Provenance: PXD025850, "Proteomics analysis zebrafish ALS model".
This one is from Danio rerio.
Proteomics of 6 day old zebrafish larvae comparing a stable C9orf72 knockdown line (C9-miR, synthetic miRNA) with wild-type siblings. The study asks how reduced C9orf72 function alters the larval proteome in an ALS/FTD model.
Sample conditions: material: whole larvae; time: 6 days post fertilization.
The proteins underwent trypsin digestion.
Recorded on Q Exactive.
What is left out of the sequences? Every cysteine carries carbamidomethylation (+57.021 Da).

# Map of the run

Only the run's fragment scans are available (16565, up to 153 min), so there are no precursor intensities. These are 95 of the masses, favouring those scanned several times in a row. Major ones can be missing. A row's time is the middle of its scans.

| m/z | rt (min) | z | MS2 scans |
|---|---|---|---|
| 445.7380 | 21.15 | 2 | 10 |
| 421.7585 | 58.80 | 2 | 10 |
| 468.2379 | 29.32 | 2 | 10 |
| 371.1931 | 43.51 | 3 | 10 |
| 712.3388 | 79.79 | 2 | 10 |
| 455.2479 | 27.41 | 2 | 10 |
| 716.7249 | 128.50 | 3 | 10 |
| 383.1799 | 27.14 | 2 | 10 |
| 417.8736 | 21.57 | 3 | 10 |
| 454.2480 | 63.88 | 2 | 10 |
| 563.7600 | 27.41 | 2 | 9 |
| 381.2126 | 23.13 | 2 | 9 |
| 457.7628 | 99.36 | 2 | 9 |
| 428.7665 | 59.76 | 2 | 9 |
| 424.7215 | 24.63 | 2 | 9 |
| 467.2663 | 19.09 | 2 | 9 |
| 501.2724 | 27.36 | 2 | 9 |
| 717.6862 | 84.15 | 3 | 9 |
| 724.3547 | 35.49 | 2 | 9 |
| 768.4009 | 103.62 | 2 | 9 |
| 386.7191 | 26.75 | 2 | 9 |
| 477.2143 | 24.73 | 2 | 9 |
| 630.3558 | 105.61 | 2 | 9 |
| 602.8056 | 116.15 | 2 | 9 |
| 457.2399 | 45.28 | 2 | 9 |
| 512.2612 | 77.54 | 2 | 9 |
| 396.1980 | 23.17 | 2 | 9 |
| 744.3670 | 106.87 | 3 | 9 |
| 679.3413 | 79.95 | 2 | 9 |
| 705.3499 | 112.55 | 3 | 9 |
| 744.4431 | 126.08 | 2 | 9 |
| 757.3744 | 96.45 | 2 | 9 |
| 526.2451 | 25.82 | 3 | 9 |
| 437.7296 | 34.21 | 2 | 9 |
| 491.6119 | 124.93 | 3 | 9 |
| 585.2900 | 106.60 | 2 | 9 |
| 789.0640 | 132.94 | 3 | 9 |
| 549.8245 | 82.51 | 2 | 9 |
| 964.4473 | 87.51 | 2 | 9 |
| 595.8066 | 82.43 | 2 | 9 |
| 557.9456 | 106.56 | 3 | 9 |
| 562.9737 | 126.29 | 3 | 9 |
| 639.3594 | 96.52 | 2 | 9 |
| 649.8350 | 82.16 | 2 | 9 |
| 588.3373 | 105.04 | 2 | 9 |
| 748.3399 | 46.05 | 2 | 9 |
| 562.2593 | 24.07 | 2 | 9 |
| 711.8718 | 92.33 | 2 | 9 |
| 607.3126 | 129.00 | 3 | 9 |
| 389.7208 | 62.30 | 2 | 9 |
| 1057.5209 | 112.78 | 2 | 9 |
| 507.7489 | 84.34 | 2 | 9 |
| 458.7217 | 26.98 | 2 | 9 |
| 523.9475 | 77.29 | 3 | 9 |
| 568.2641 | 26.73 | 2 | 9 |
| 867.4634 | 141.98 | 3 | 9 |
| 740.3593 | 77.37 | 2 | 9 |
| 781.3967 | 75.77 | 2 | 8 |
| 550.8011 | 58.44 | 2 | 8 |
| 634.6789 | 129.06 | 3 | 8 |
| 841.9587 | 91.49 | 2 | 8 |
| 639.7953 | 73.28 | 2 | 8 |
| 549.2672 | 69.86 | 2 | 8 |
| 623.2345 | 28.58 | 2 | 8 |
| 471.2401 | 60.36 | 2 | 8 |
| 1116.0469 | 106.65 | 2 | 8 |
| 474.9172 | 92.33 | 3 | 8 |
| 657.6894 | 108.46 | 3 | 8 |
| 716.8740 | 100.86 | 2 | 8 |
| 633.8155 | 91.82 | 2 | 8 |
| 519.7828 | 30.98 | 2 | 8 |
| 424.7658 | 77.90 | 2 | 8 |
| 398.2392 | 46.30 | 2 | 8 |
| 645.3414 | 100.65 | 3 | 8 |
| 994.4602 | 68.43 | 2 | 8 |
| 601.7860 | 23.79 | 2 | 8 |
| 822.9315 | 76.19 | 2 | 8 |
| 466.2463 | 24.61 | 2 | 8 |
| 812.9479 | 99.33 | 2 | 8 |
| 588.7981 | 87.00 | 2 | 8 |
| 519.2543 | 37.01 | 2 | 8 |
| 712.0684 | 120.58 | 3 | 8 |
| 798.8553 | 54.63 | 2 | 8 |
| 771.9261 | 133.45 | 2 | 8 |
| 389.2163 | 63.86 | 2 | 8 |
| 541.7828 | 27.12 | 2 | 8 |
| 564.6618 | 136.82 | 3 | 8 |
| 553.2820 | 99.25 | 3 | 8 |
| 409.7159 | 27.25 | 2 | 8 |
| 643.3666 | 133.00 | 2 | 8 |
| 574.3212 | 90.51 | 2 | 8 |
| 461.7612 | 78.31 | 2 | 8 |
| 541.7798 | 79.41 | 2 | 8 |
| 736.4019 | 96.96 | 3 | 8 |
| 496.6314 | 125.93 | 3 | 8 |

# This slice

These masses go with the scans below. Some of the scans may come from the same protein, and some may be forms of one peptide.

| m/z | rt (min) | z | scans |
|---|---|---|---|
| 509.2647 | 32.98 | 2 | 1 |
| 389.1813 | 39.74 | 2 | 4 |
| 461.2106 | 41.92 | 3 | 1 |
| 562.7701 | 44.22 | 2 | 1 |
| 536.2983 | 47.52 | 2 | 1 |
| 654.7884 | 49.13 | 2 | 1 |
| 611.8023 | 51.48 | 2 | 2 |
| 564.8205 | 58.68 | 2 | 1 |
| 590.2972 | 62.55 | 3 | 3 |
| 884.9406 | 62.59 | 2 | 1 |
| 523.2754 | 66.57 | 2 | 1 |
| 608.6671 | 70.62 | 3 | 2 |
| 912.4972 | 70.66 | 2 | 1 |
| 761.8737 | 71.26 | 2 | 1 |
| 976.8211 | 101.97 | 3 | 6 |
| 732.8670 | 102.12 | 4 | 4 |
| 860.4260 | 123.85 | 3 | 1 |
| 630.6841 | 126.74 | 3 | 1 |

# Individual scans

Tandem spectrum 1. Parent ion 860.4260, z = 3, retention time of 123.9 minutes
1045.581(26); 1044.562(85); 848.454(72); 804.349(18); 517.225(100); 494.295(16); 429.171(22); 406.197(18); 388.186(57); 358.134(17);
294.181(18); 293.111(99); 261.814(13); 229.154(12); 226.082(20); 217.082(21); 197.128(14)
Call: NQDAFDIIITDSSDPVGPAESLFK [90%]
Fragment matches: 197.128 -> internal-PV; 217.082 -> internal-TD; 226.082 -> b2-NH3; 294.181 -> y2; 358.134 -> b3; 429.171 -> b4; 494.295 -> y4; 804.349 -> b7; 848.454 -> y8; 1044.562 -> y10

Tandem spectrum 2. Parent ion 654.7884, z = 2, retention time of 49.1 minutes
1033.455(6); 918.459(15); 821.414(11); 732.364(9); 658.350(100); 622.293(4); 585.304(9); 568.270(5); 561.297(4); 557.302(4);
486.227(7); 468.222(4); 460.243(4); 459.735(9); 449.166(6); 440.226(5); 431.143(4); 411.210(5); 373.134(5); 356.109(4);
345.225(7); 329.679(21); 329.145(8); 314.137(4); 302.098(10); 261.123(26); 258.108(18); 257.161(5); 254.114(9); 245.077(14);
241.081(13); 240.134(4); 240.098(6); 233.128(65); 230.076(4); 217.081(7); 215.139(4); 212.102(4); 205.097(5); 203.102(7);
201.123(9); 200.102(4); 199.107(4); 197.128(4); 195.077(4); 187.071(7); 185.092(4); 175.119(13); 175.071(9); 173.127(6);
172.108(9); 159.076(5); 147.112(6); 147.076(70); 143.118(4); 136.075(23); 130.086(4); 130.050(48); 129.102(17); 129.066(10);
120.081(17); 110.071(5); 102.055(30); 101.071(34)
Call: KQNDVFGEDEQ [99%]
Fragment matches: 101.071 -> immonium Q; 102.055 -> immonium E; 120.081 -> immonium F; 129.066 -> y1-H2O; 130.050 -> y1-NH3; 147.076 -> y1; 240.134 -> b2-NH3; 257.161 -> b2; 258.108 -> y2-H2O; 302.098 -> internal-GED; 329.145 -> internal-NDV; 373.134 -> y3-H2O; 431.143 -> internal-GEDE; 449.166 -> internal-FGED; 468.222 -> b4-H2O; 486.227 -> b4; 557.302 -> a5; 568.270 -> b5-NH3; 585.304 -> b5; 732.364 -> b6; 1033.455 -> b9

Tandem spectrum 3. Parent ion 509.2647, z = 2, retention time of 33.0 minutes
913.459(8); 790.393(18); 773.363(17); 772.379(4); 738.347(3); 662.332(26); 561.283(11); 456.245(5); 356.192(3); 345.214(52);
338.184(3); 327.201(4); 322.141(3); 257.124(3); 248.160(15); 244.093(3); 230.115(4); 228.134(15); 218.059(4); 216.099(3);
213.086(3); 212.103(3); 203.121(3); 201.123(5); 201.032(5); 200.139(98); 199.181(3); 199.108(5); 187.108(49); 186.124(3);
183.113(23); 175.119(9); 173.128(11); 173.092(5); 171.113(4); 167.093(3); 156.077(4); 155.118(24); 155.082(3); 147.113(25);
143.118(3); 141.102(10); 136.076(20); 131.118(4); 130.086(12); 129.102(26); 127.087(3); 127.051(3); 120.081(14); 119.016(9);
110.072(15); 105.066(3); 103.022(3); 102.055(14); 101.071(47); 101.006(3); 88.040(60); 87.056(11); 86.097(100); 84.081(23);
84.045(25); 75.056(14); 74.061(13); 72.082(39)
Call: NLQTSEPTK [99%]
Fragment matches: 74.061 -> immonium T; 84.045 -> immonium E-H2O; 84.081 -> immonium K-NH3; 86.097 -> immonium L/I; 87.056 -> a1; 101.071 -> immonium Q; 102.055 -> immonium E; 129.102 -> y1-H2O; 130.086 -> y1-NH3; 147.113 -> y1; 171.113 -> internal-PT-CO; 199.108 -> internal-PT; 200.139 -> a2; 212.103 -> internal-QT-H2O; 228.134 -> b2; 230.115 -> internal-QT; 248.160 -> y2; 327.201 -> y3-H2O; 338.184 -> b3-H2O; 345.214 -> y3; 356.192 -> b3; 456.245 -> y4-H2O; 561.283 -> y5; 662.332 -> y6; 772.379 -> y7-H2O; 773.363 -> y7-NH3; 790.393 -> y7

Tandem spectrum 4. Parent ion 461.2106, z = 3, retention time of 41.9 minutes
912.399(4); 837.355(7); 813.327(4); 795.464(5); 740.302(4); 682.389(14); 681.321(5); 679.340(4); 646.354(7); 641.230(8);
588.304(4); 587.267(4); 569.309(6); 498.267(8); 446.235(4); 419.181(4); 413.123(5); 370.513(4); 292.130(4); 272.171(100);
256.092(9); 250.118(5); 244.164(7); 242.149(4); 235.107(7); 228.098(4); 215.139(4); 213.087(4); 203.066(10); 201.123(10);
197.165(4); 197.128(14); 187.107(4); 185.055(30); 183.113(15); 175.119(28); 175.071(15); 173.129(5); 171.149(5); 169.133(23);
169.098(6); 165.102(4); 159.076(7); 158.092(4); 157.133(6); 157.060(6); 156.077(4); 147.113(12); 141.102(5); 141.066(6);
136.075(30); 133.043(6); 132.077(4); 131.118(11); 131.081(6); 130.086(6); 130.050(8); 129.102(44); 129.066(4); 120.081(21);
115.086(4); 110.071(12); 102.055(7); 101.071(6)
Call: DSAPVVECHDPR [90%]
Fragment matches: 102.055 -> immonium E; 110.071 -> immonium H; 133.043 -> immonium C(cam); 158.092 -> y1-NH3; 175.071 -> a2; 175.119 -> y1; 185.055 -> b2-H2O; 203.066 -> b2; 256.092 -> b3-H2O; 272.171 -> y2; 413.123 -> internal-CHD; 813.327 -> y6; 912.399 -> y7

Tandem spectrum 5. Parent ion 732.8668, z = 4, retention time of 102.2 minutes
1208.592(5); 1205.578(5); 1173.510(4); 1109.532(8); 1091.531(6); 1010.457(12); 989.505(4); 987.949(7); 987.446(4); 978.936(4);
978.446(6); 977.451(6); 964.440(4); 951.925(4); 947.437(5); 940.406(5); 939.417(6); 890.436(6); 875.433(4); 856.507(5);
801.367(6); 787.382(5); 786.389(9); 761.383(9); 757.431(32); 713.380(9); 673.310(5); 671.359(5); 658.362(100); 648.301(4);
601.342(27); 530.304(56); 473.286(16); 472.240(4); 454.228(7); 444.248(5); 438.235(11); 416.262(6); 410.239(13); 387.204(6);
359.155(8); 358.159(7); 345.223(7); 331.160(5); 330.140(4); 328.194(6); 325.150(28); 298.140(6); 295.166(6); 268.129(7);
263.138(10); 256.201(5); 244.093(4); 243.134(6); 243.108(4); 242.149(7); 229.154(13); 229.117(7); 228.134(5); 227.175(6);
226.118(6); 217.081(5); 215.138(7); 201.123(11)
Call: ISDGVSNQYPVVDHEFDAVVVGAGGAGLR [99%]
Fragment matches: 201.123 -> b2; 228.134 -> internal-VGA; 242.149 -> internal-AGL; 243.108 -> internal-NQ; 298.140 -> b3-H2O; 328.194 -> y3-NH3; 330.140 -> internal-SNQ; 345.223 -> y3; 359.155 -> internal-SDGV; 416.262 -> y4; 444.248 -> a5; 454.228 -> b5-H2O; 472.240 -> b5; 473.286 -> y5; 530.304 -> y6; 601.342 -> y7; 658.362 -> y8; 673.310 -> b7; 757.431 -> y9; 801.367 -> b8; 856.507 -> y10; 951.925 -> b17 2+; 964.440 -> b9; 978.446 -> b18-H2O 2+; 978.936 -> b18-NH3 2+; 987.446 -> b18 2+; 987.949 -> b18 2+ 13C

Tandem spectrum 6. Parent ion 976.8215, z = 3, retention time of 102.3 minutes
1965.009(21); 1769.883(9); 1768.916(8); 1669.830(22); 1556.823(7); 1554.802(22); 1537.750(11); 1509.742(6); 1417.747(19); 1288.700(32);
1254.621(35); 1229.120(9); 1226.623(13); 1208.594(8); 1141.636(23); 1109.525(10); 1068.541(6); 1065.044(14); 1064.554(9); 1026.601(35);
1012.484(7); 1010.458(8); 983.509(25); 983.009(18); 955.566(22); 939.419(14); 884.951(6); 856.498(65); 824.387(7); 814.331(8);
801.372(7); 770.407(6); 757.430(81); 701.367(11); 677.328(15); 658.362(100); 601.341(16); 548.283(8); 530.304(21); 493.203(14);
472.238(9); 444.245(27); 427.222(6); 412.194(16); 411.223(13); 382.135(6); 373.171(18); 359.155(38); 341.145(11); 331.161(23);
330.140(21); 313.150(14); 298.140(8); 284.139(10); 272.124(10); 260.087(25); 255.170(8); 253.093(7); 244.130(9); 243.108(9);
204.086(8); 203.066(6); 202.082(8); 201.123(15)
The same neutral mass as scan 5, in a different charge state and at about the same time. Shared peaks include scan 5's b2, b5, b8, y6, y7, y8, y9 and y10.
Call: ISDGVSNQYPVVDHEFDAVVVGAGGAGLR [99%]
Fragment matches: 201.123 -> b2; 202.082 -> internal-SN; 203.066 -> internal-SD; 243.108 -> internal-NQ; 244.130 -> internal-GVS; 253.093 -> internal-DH; 260.087 -> internal-SDG; 272.124 -> internal-DGV; 298.140 -> b3-H2O; 330.140 -> internal-SNQ; 359.155 -> internal-SDGV; 373.171 -> b4; 382.135 -> internal-DHE; 411.223 -> internal-PVVD; 444.245 -> a5; 472.238 -> b5; 493.203 -> internal-SNQY; 530.304 -> y6; 548.283 -> internal-PVVDH; 601.341 -> y7; 658.362 -> y8; 677.328 -> internal-PVVDHE; 757.430 -> y9; 801.372 -> b8; 856.498 -> y10; 884.951 -> y18 2+; 955.566 -> y11; 983.009 -> y20 2+; 983.509 -> y20 2+ 13C; 1026.601 -> y12; 1064.554 -> y21 2+; 1141.636 -> y13; 1229.120 -> y24 2+; 1288.700 -> y14; 1417.747 -> y15; 1554.802 -> y16; 1669.830 -> y17; 1965.009 -> y20

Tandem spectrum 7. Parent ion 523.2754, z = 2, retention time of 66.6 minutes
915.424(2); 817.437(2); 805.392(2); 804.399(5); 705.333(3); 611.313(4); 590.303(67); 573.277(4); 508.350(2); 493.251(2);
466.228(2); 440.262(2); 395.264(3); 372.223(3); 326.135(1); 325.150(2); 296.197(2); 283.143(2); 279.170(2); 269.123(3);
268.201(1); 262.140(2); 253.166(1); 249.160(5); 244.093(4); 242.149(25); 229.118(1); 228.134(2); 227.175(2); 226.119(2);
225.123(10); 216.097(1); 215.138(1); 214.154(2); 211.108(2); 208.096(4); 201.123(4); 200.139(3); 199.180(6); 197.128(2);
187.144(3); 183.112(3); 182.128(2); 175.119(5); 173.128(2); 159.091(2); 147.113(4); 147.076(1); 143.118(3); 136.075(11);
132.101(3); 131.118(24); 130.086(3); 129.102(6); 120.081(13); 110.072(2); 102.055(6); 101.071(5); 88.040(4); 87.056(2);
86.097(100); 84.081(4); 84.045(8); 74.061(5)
Call: LQVDPGNFR [99%]
Fragment matches: 84.045 -> immonium Q-NH3; 86.097 -> immonium L/I; 87.056 -> immonium N; 88.040 -> immonium D; 101.071 -> immonium Q; 120.081 -> immonium F; 175.119 -> y1; 200.139 -> internal-QV-CO; 214.154 -> a2; 225.123 -> b2-NH3; 228.134 -> internal-QV; 242.149 -> b2; 269.123 -> internal-PGN; 493.251 -> y4; 573.277 -> y5-NH3; 590.303 -> y5; 705.333 -> y6; 804.399 -> y7; 915.424 -> y8-NH3

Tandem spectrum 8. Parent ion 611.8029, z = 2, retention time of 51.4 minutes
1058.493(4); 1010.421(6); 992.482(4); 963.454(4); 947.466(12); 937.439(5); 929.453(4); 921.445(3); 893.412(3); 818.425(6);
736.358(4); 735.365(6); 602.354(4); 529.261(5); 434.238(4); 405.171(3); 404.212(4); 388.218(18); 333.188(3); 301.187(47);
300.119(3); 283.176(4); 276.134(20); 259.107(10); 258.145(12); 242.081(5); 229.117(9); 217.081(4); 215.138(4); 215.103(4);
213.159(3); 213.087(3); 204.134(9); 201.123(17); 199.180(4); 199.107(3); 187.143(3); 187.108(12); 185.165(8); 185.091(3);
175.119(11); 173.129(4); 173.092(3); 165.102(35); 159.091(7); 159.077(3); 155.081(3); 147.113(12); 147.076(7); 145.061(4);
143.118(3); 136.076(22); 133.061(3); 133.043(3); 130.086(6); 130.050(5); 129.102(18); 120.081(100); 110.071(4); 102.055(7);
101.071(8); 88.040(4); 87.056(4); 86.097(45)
Call: FQESETLSPGK [99%]
Fragment matches: 86.097 -> immonium L/I; 101.071 -> immonium Q; 102.055 -> immonium E; 120.081 -> immonium F; 129.102 -> y1-H2O; 130.086 -> y1-NH3; 147.113 -> y1; 155.081 -> internal-PG; 173.129 -> internal-LS-CO; 185.091 -> internal-SP; 187.108 -> y2-NH3; 187.143 -> internal-TL-CO; 201.123 -> internal-LS; 204.134 -> y2; 215.138 -> internal-TL; 217.081 -> internal-ES; 259.107 -> b2-NH3; 276.134 -> b2; 283.176 -> y3-H2O; 301.187 -> y3; 388.218 -> y4; 529.261 -> y10-H2O 2+; 602.354 -> y6; 818.425 -> y8; 929.453 -> y9-H2O; 947.466 -> y9

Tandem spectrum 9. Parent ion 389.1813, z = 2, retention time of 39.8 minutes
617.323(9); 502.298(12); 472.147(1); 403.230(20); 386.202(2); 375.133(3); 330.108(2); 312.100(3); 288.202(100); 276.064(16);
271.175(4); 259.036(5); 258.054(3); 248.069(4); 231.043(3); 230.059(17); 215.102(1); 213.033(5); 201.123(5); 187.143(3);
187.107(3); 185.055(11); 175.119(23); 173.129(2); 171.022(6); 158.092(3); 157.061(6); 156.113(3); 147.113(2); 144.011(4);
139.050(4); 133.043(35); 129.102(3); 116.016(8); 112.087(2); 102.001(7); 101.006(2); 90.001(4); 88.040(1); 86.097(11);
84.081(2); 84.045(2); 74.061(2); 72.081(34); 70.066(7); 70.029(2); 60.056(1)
Call: (ac)-MSGGDLR [90%]
Fragment matches: 86.097 -> immonium L/I; 88.040 -> immonium D; 112.087 -> immonium R-NH3; 158.092 -> y1-NH3; 175.119 -> y1; 271.175 -> y2-NH3; 288.202 -> y2; 375.133 -> b4; 386.202 -> y3-NH3; 403.230 -> y3; 472.147 -> b5-H2O

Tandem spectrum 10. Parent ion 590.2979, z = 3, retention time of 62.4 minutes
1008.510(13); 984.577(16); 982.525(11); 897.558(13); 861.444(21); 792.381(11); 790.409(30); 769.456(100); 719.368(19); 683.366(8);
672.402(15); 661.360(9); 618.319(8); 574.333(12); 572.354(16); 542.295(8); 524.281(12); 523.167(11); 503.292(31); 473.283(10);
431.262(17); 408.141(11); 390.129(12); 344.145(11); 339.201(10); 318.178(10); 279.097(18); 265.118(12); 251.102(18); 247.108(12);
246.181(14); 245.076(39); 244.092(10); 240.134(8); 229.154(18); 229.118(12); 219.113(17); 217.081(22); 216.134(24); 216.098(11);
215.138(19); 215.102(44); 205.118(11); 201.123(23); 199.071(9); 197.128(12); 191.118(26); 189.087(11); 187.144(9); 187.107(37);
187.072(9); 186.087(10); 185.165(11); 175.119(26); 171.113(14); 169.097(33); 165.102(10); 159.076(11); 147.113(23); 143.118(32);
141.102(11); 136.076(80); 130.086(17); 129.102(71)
Call: VDEYDYSKPLQGQVK [99%]
Fragment matches: 129.102 -> y1-H2O; 130.086 -> y1-NH3; 136.076 -> immonium Y; 147.113 -> y1; 187.107 -> a2; 215.102 -> b2; 216.134 -> y4 2+; 229.154 -> y2-NH3; 246.181 -> y2; 339.201 -> internal-PLQ; 344.145 -> b3; 390.129 -> internal-DEY-H2O; 408.141 -> internal-DEY; 431.262 -> y4; 523.167 -> internal-DEYD; 524.281 -> internal-PLQGQ; 542.295 -> y5-NH3; 574.333 -> y10 2+; 672.402 -> y6; 769.456 -> y7; 897.558 -> y8; 984.577 -> y9

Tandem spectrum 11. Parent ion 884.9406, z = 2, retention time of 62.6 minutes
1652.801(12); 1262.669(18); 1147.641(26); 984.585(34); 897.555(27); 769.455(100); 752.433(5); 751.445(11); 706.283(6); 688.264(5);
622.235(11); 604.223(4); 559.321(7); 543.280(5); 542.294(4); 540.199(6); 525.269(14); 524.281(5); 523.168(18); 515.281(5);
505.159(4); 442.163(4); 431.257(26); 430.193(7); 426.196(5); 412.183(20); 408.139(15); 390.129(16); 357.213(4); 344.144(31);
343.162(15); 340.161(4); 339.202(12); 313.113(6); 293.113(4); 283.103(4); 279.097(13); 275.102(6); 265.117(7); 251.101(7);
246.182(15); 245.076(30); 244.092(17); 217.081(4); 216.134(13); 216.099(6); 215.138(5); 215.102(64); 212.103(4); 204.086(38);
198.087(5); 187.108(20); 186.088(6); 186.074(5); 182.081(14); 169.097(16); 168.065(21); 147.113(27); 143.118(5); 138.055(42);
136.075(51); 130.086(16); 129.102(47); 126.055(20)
The same neutral mass as scan 10, in a different charge state and at about the same time. The peaks in common include scan 10's b2, b3, y1, y2, y4, y7, y8 and y9.
Call: VDEYDYSKPLQGQVK [99%]
Fragment matches: 129.102 -> y1-H2O; 130.086 -> y1-NH3; 136.075 -> immonium Y; 147.113 -> y1; 186.088 -> internal-QG; 187.108 -> a2; 215.102 -> b2; 216.134 -> internal-SK; 217.081 -> internal-DE-CO; 245.076 -> internal-DE; 246.182 -> y2; 251.101 -> internal-YS; 265.117 -> internal-EY-CO; 275.102 -> internal-EY-H2O; 279.097 -> internal-YD; 293.113 -> internal-EY; 339.202 -> internal-PLQ; 344.144 -> b3; 357.213 -> y3-NH3; 390.129 -> internal-DEY-H2O; 408.139 -> internal-DEY; 431.257 -> y4; 442.163 -> internal-YDY; 523.168 -> internal-DEYD; 524.281 -> internal-PLQGQ; 542.294 -> y5-NH3; 559.321 -> y5; 604.223 -> b5-H2O; 622.235 -> b5; 752.433 -> y7-NH3; 769.455 -> y7; 897.555 -> y8; 984.585 -> y9; 1147.641 -> y10; 1262.669 -> y11; 1652.801 -> y14-NH3

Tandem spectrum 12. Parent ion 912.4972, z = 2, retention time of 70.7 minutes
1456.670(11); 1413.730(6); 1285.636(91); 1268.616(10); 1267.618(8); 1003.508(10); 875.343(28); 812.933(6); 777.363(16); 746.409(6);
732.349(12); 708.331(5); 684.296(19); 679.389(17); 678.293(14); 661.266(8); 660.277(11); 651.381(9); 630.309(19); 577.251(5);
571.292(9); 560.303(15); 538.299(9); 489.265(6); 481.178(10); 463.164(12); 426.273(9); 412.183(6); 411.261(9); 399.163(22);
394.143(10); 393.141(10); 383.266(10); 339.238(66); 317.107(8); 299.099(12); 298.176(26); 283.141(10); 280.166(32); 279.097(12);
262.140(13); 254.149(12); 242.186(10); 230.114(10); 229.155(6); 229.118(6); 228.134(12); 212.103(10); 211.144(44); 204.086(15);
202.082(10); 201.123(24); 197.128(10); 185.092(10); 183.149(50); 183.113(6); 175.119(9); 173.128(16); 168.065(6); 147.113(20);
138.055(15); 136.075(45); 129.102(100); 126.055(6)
Call: LSPLKPNAGEASVANLDK [99%]
Fragment matches: 129.102 -> y1-H2O; 147.113 -> y1; 173.128 -> a2; 183.113 -> b2-H2O; 201.123 -> b2; 262.140 -> y2; 280.166 -> b3-H2O; 283.141 -> internal-PNA; 298.176 -> b3; 339.238 -> internal-PLK; 383.266 -> a4; 411.261 -> b4; 426.273 -> internal-SPLK; 489.265 -> y4; 560.303 -> y5; 746.409 -> y7; 1003.508 -> y10; 1267.618 -> y13-H2O; 1268.616 -> y13-NH3; 1285.636 -> y13; 1413.730 -> y14

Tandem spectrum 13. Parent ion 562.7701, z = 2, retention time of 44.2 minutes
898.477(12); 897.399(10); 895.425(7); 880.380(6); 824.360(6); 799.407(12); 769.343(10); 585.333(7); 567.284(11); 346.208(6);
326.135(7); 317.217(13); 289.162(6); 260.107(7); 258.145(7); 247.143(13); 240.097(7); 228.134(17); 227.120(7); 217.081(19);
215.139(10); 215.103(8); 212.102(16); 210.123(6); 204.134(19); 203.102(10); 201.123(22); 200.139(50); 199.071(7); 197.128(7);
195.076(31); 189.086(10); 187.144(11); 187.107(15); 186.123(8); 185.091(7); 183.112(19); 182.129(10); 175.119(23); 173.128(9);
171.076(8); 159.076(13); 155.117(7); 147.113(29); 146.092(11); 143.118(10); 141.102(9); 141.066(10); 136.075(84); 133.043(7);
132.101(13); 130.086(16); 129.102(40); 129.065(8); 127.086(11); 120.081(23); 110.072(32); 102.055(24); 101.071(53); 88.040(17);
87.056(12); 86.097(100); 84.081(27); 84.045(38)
Call: NLQSDTQYR [98%]
Fragment matches: 84.045 -> immonium Q-NH3; 86.097 -> immonium L/I; 87.056 -> a1; 88.040 -> immonium D; 101.071 -> immonium Q; 136.075 -> immonium Y; 175.119 -> y1; 200.139 -> a2; 210.123 -> b2-H2O; 228.134 -> b2; 567.284 -> y4; 769.343 -> y6; 880.380 -> y7-NH3; 897.399 -> y7

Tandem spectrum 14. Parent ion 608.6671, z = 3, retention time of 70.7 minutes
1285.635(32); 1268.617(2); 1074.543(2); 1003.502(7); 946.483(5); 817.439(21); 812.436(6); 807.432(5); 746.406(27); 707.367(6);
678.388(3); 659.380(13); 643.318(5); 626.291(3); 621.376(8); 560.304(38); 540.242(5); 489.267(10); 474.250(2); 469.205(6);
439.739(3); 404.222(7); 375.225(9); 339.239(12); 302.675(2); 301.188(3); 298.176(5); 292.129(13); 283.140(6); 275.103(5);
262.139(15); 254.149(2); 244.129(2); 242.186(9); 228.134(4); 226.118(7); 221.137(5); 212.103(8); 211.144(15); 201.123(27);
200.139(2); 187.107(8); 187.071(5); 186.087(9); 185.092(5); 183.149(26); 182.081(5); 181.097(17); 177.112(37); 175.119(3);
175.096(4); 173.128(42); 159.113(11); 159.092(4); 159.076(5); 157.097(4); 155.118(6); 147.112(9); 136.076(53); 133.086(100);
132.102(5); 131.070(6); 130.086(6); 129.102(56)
Same neutral mass as scan 12, in a different charge state and at about the same time. Shared peaks include scan 12's b3, y1, y2, y4, y5, y7, y10 and y13.
Call: LSPLKPNAGEASVANLDK [99%]
Fragment matches: 129.102 -> y1-H2O; 130.086 -> y1-NH3; 147.112 -> y1; 173.128 -> a2; 201.123 -> b2; 244.129 -> y2-H2O; 262.139 -> y2; 283.140 -> internal-PNA; 298.176 -> b3; 339.239 -> internal-PLK; 375.225 -> y3; 469.205 -> internal-PNAGE; 489.267 -> y4; 540.242 -> internal-PNAGEA; 560.304 -> y5; 643.318 -> y13 2+; 659.380 -> y6; 707.367 -> y14 2+; 746.406 -> y7; 812.436 -> y16 2+; 817.439 -> y8; 946.483 -> y9; 1003.502 -> y10; 1074.543 -> y11; 1268.617 -> y13-NH3; 1285.635 -> y13

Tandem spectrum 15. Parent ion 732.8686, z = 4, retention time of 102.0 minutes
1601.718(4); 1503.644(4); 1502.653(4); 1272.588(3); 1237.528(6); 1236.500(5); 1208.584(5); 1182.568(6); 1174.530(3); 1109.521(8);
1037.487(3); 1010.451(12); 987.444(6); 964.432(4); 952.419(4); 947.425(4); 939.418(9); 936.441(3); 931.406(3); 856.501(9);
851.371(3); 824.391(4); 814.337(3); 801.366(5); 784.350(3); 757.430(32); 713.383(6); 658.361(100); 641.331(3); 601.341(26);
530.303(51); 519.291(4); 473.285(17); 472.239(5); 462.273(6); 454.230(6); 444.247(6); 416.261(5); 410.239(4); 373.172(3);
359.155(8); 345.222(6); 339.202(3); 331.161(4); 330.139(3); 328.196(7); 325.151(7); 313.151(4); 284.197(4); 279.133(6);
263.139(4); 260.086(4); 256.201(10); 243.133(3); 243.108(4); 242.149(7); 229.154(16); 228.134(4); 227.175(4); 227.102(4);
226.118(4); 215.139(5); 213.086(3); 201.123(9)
Same neutral mass as scan 6, at another charge and at about the same time. The peaks in common include scan 6's b4, b5, b8, y6, y7, y8, y9 and y10.
Call: ISDGVSNQYPVVDHEFDAVVVGAGGAGLR [99%]
Fragment matches: 201.123 -> b2; 228.134 -> internal-VGA; 242.149 -> internal-AGL; 243.108 -> internal-NQ; 260.086 -> internal-SDG; 328.196 -> y3-NH3; 330.139 -> internal-SNQ; 345.222 -> y3; 359.155 -> internal-SDGV; 373.172 -> b4; 416.261 -> y4; 444.247 -> a5; 454.230 -> b5-H2O; 472.239 -> b5; 473.285 -> y5; 530.303 -> y6; 601.341 -> y7; 641.331 -> y8-NH3; 658.361 -> y8; 757.430 -> y9; 784.350 -> b8-NH3; 801.366 -> b8; 856.501 -> y10; 936.441 -> a9; 964.432 -> b9; 987.444 -> b18 2+

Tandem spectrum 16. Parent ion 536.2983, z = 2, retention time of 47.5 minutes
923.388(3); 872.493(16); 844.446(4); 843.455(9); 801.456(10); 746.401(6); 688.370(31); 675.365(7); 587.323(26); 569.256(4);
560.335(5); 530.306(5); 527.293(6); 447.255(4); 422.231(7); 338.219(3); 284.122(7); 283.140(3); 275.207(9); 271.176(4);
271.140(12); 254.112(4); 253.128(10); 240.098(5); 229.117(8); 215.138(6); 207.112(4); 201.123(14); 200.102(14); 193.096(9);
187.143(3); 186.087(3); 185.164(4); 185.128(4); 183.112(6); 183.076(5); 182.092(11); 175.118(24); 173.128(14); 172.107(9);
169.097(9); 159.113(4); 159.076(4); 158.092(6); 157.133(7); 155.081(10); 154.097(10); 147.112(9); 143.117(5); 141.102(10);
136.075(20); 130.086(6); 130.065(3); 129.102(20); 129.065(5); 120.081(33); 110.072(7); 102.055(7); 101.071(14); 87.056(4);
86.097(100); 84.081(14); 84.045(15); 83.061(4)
Call: QAALTGGGQLR [99%]
Fragment matches: 84.045 -> immonium Q-NH3; 86.097 -> immonium L/I; 101.071 -> a1; 157.133 -> internal-AL-CO; 158.092 -> y1-NH3; 159.076 -> internal-TG; 172.107 -> a2; 175.118 -> y1; 182.092 -> b2-H2O; 183.076 -> b2-NH3; 185.128 -> internal-AL; 186.087 -> internal-GQ; 187.143 -> internal-LT-CO; 200.102 -> b2; 215.138 -> internal-LT; 253.128 -> b3-H2O; 254.112 -> b3-NH3; 271.140 -> b3; 271.176 -> y2-NH3; 527.293 -> p-H2O 2+; 530.306 -> y5; 587.323 -> y6; 688.370 -> y7; 801.456 -> y8; 872.493 -> y9
Further peaks fit a co-eluting peptide: IDPADLGDKK [z=2] - 147.112 -> y1; 229.117 -> b2; 275.207 -> y2; 447.255 -> y4; 560.335 -> y5; 675.365 -> y6; 746.401 -> y7; 843.455 -> y8

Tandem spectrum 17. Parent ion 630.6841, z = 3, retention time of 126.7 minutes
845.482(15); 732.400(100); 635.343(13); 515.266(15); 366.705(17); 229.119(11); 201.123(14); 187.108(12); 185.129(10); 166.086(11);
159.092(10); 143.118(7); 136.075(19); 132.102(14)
Call: LDVSAFDALIIPGGFGVAK [60%]
Fragment matches: 185.129 -> internal-AL; 187.108 -> internal-VS; 201.123 -> a2; 229.119 -> b2; 366.705 -> y8 2+; 635.343 -> y7; 732.400 -> y8; 845.482 -> y9

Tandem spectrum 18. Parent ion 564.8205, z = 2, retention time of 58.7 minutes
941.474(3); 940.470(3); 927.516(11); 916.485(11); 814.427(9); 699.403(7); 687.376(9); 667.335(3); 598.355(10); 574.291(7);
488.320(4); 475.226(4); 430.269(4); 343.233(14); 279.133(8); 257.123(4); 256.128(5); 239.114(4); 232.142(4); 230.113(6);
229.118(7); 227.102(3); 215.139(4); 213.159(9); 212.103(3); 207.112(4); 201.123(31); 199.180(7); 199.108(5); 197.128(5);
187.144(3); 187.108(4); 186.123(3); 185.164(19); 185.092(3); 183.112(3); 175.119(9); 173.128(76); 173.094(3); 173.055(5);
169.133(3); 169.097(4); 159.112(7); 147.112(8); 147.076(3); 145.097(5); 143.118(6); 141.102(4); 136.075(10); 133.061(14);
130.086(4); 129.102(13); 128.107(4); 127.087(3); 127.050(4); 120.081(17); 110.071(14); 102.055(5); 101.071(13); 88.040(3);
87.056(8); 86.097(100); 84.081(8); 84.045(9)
Call: TVIDTPASPVK selected as M+1 [90%]
Fragment matches: 84.081 -> immonium K-NH3; 86.097 -> immonium L/I; 88.040 -> immonium D; 129.102 -> y1-H2O; 130.086 -> y1-NH3; 141.102 -> internal-PA-CO; 147.112 -> y1; 169.097 -> internal-PA; 169.133 -> internal-PV-CO; 173.128 -> a2; 183.112 -> b2-H2O; 185.092 -> internal-SP; 197.128 -> internal-PV; 199.108 -> internal-TP; 201.123 -> b2; 229.118 -> internal-ID; 256.128 -> internal-PAS; 343.233 -> y3; 430.269 -> y4; 598.355 -> y6; 699.403 -> y7; 814.427 -> y8; 927.516 -> y9
Further peaks fit a co-eluting peptide: IVTQLVNEGR [z=2] - 175.119 -> y1; 213.159 -> b2; 232.142 -> y2; 475.226 -> y4; 574.291 -> y5; 687.376 -> y6; 916.485 -> y8

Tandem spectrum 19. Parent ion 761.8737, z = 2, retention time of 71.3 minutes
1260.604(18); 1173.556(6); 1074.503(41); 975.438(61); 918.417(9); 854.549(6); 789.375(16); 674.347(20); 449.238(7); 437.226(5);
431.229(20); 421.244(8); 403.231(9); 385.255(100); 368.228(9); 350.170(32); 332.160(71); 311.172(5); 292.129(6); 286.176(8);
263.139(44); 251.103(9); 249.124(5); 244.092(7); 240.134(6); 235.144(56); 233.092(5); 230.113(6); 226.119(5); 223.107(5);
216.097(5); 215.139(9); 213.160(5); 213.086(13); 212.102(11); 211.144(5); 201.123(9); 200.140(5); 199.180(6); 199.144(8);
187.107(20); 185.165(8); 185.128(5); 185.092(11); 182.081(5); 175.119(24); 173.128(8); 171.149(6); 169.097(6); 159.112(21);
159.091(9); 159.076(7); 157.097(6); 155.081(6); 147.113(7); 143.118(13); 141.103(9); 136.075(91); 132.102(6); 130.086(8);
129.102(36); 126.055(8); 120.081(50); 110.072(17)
Call: VYSVVGEDSSDPLR [99%]
Fragment matches: 129.102 -> internal-VG-CO; 136.075 -> immonium Y; 157.097 -> internal-VG; 159.112 -> internal-SV-CO; 169.097 -> internal-SV-H2O; 171.149 -> internal-VV-CO; 175.119 -> y1; 185.092 -> internal-DP-CO; 187.107 -> internal-SV; 199.144 -> internal-VV; 211.144 -> internal-PL; 213.086 -> internal-DP; 223.107 -> internal-YS-CO; 233.092 -> internal-YS-H2O; 235.144 -> a2; 251.103 -> internal-YS; 263.139 -> b2; 286.176 -> internal-SVV; 332.160 -> b3-H2O; 350.170 -> b3; 368.228 -> y3-NH3; 385.255 -> y3; 421.244 -> a4; 431.229 -> b4-H2O; 449.238 -> b4; 674.347 -> y6; 789.375 -> y7; 918.417 -> y8; 975.438 -> y9; 1074.503 -> y10; 1260.604 -> y12

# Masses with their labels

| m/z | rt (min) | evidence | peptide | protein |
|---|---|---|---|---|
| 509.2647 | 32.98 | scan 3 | NLQTSEPTK | col12a1a |
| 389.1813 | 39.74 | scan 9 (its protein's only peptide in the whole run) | (ac)-MSGGDLR | tprn (rests on one peptide) |
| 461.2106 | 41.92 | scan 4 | DSAPVVECHDPR | pccb |
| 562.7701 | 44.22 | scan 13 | NLQSDTQYR | col12a1a |
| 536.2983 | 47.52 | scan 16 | QAALTGGGQLR | pccb |
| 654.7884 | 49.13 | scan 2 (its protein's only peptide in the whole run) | KQNDVFGEDEQ | gdi1 (rests on one peptide) |
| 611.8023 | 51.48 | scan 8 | FQESETLSPGK | nit2 |
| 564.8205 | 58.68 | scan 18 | TVIDTPASPVK selected as M+1 | scel |
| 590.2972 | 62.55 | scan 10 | VDEYDYSKPLQGQVK | sdha |
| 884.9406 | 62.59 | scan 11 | VDEYDYSKPLQGQVK | sdha |
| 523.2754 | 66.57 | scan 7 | LQVDPGNFR | hbbe3 (or a close relative) |
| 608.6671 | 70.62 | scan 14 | LSPLKPNAGEASVANLDK | sdha |
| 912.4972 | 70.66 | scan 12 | LSPLKPNAGEASVANLDK | sdha |
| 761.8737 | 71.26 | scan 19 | VYSVVGEDSSDPLR | col12a1a |
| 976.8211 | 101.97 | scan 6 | ISDGVSNQYPVVDHEFDAVVVGAGGAGLR | sdha |
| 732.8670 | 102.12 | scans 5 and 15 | ISDGVSNQYPVVDHEFDAVVVGAGGAGLR | sdha |
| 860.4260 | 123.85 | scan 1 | NQDAFDIIITDSSDPVGPAESLFK | srm |
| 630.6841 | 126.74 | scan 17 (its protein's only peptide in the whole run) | LDVSAFDALIIPGGFGVAK (uncertain) | si:ch211-153b23.5, if the peptide is right (rests on one peptide) |

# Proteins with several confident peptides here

- Scans 3, 13 and 19: 3 peptides of Collagen alpha-1(XII) chain (col12a1a, A0AB32TBL0). These scans cover residues 1087-1095, 1453-1466 and 1901-1909 of its 3113 residues.
- Scans 4 and 16: 2 peptides of Propionyl-CoA carboxylase beta chain, mitochondrial (pccb, Q6NWC8). These scans cover residues 60-70 and 300-311 of its 557 residues.
- Scans 5, 6, 10, 11, 12, 14 and 15: 3 peptides of Succinate dehydrogenase [ubiquinone] flavoprotein subunit, mitochondrial (sdha, Q7ZVF3). These scans cover residues 44-72, 478-495 and 598-612 of its 661 residues.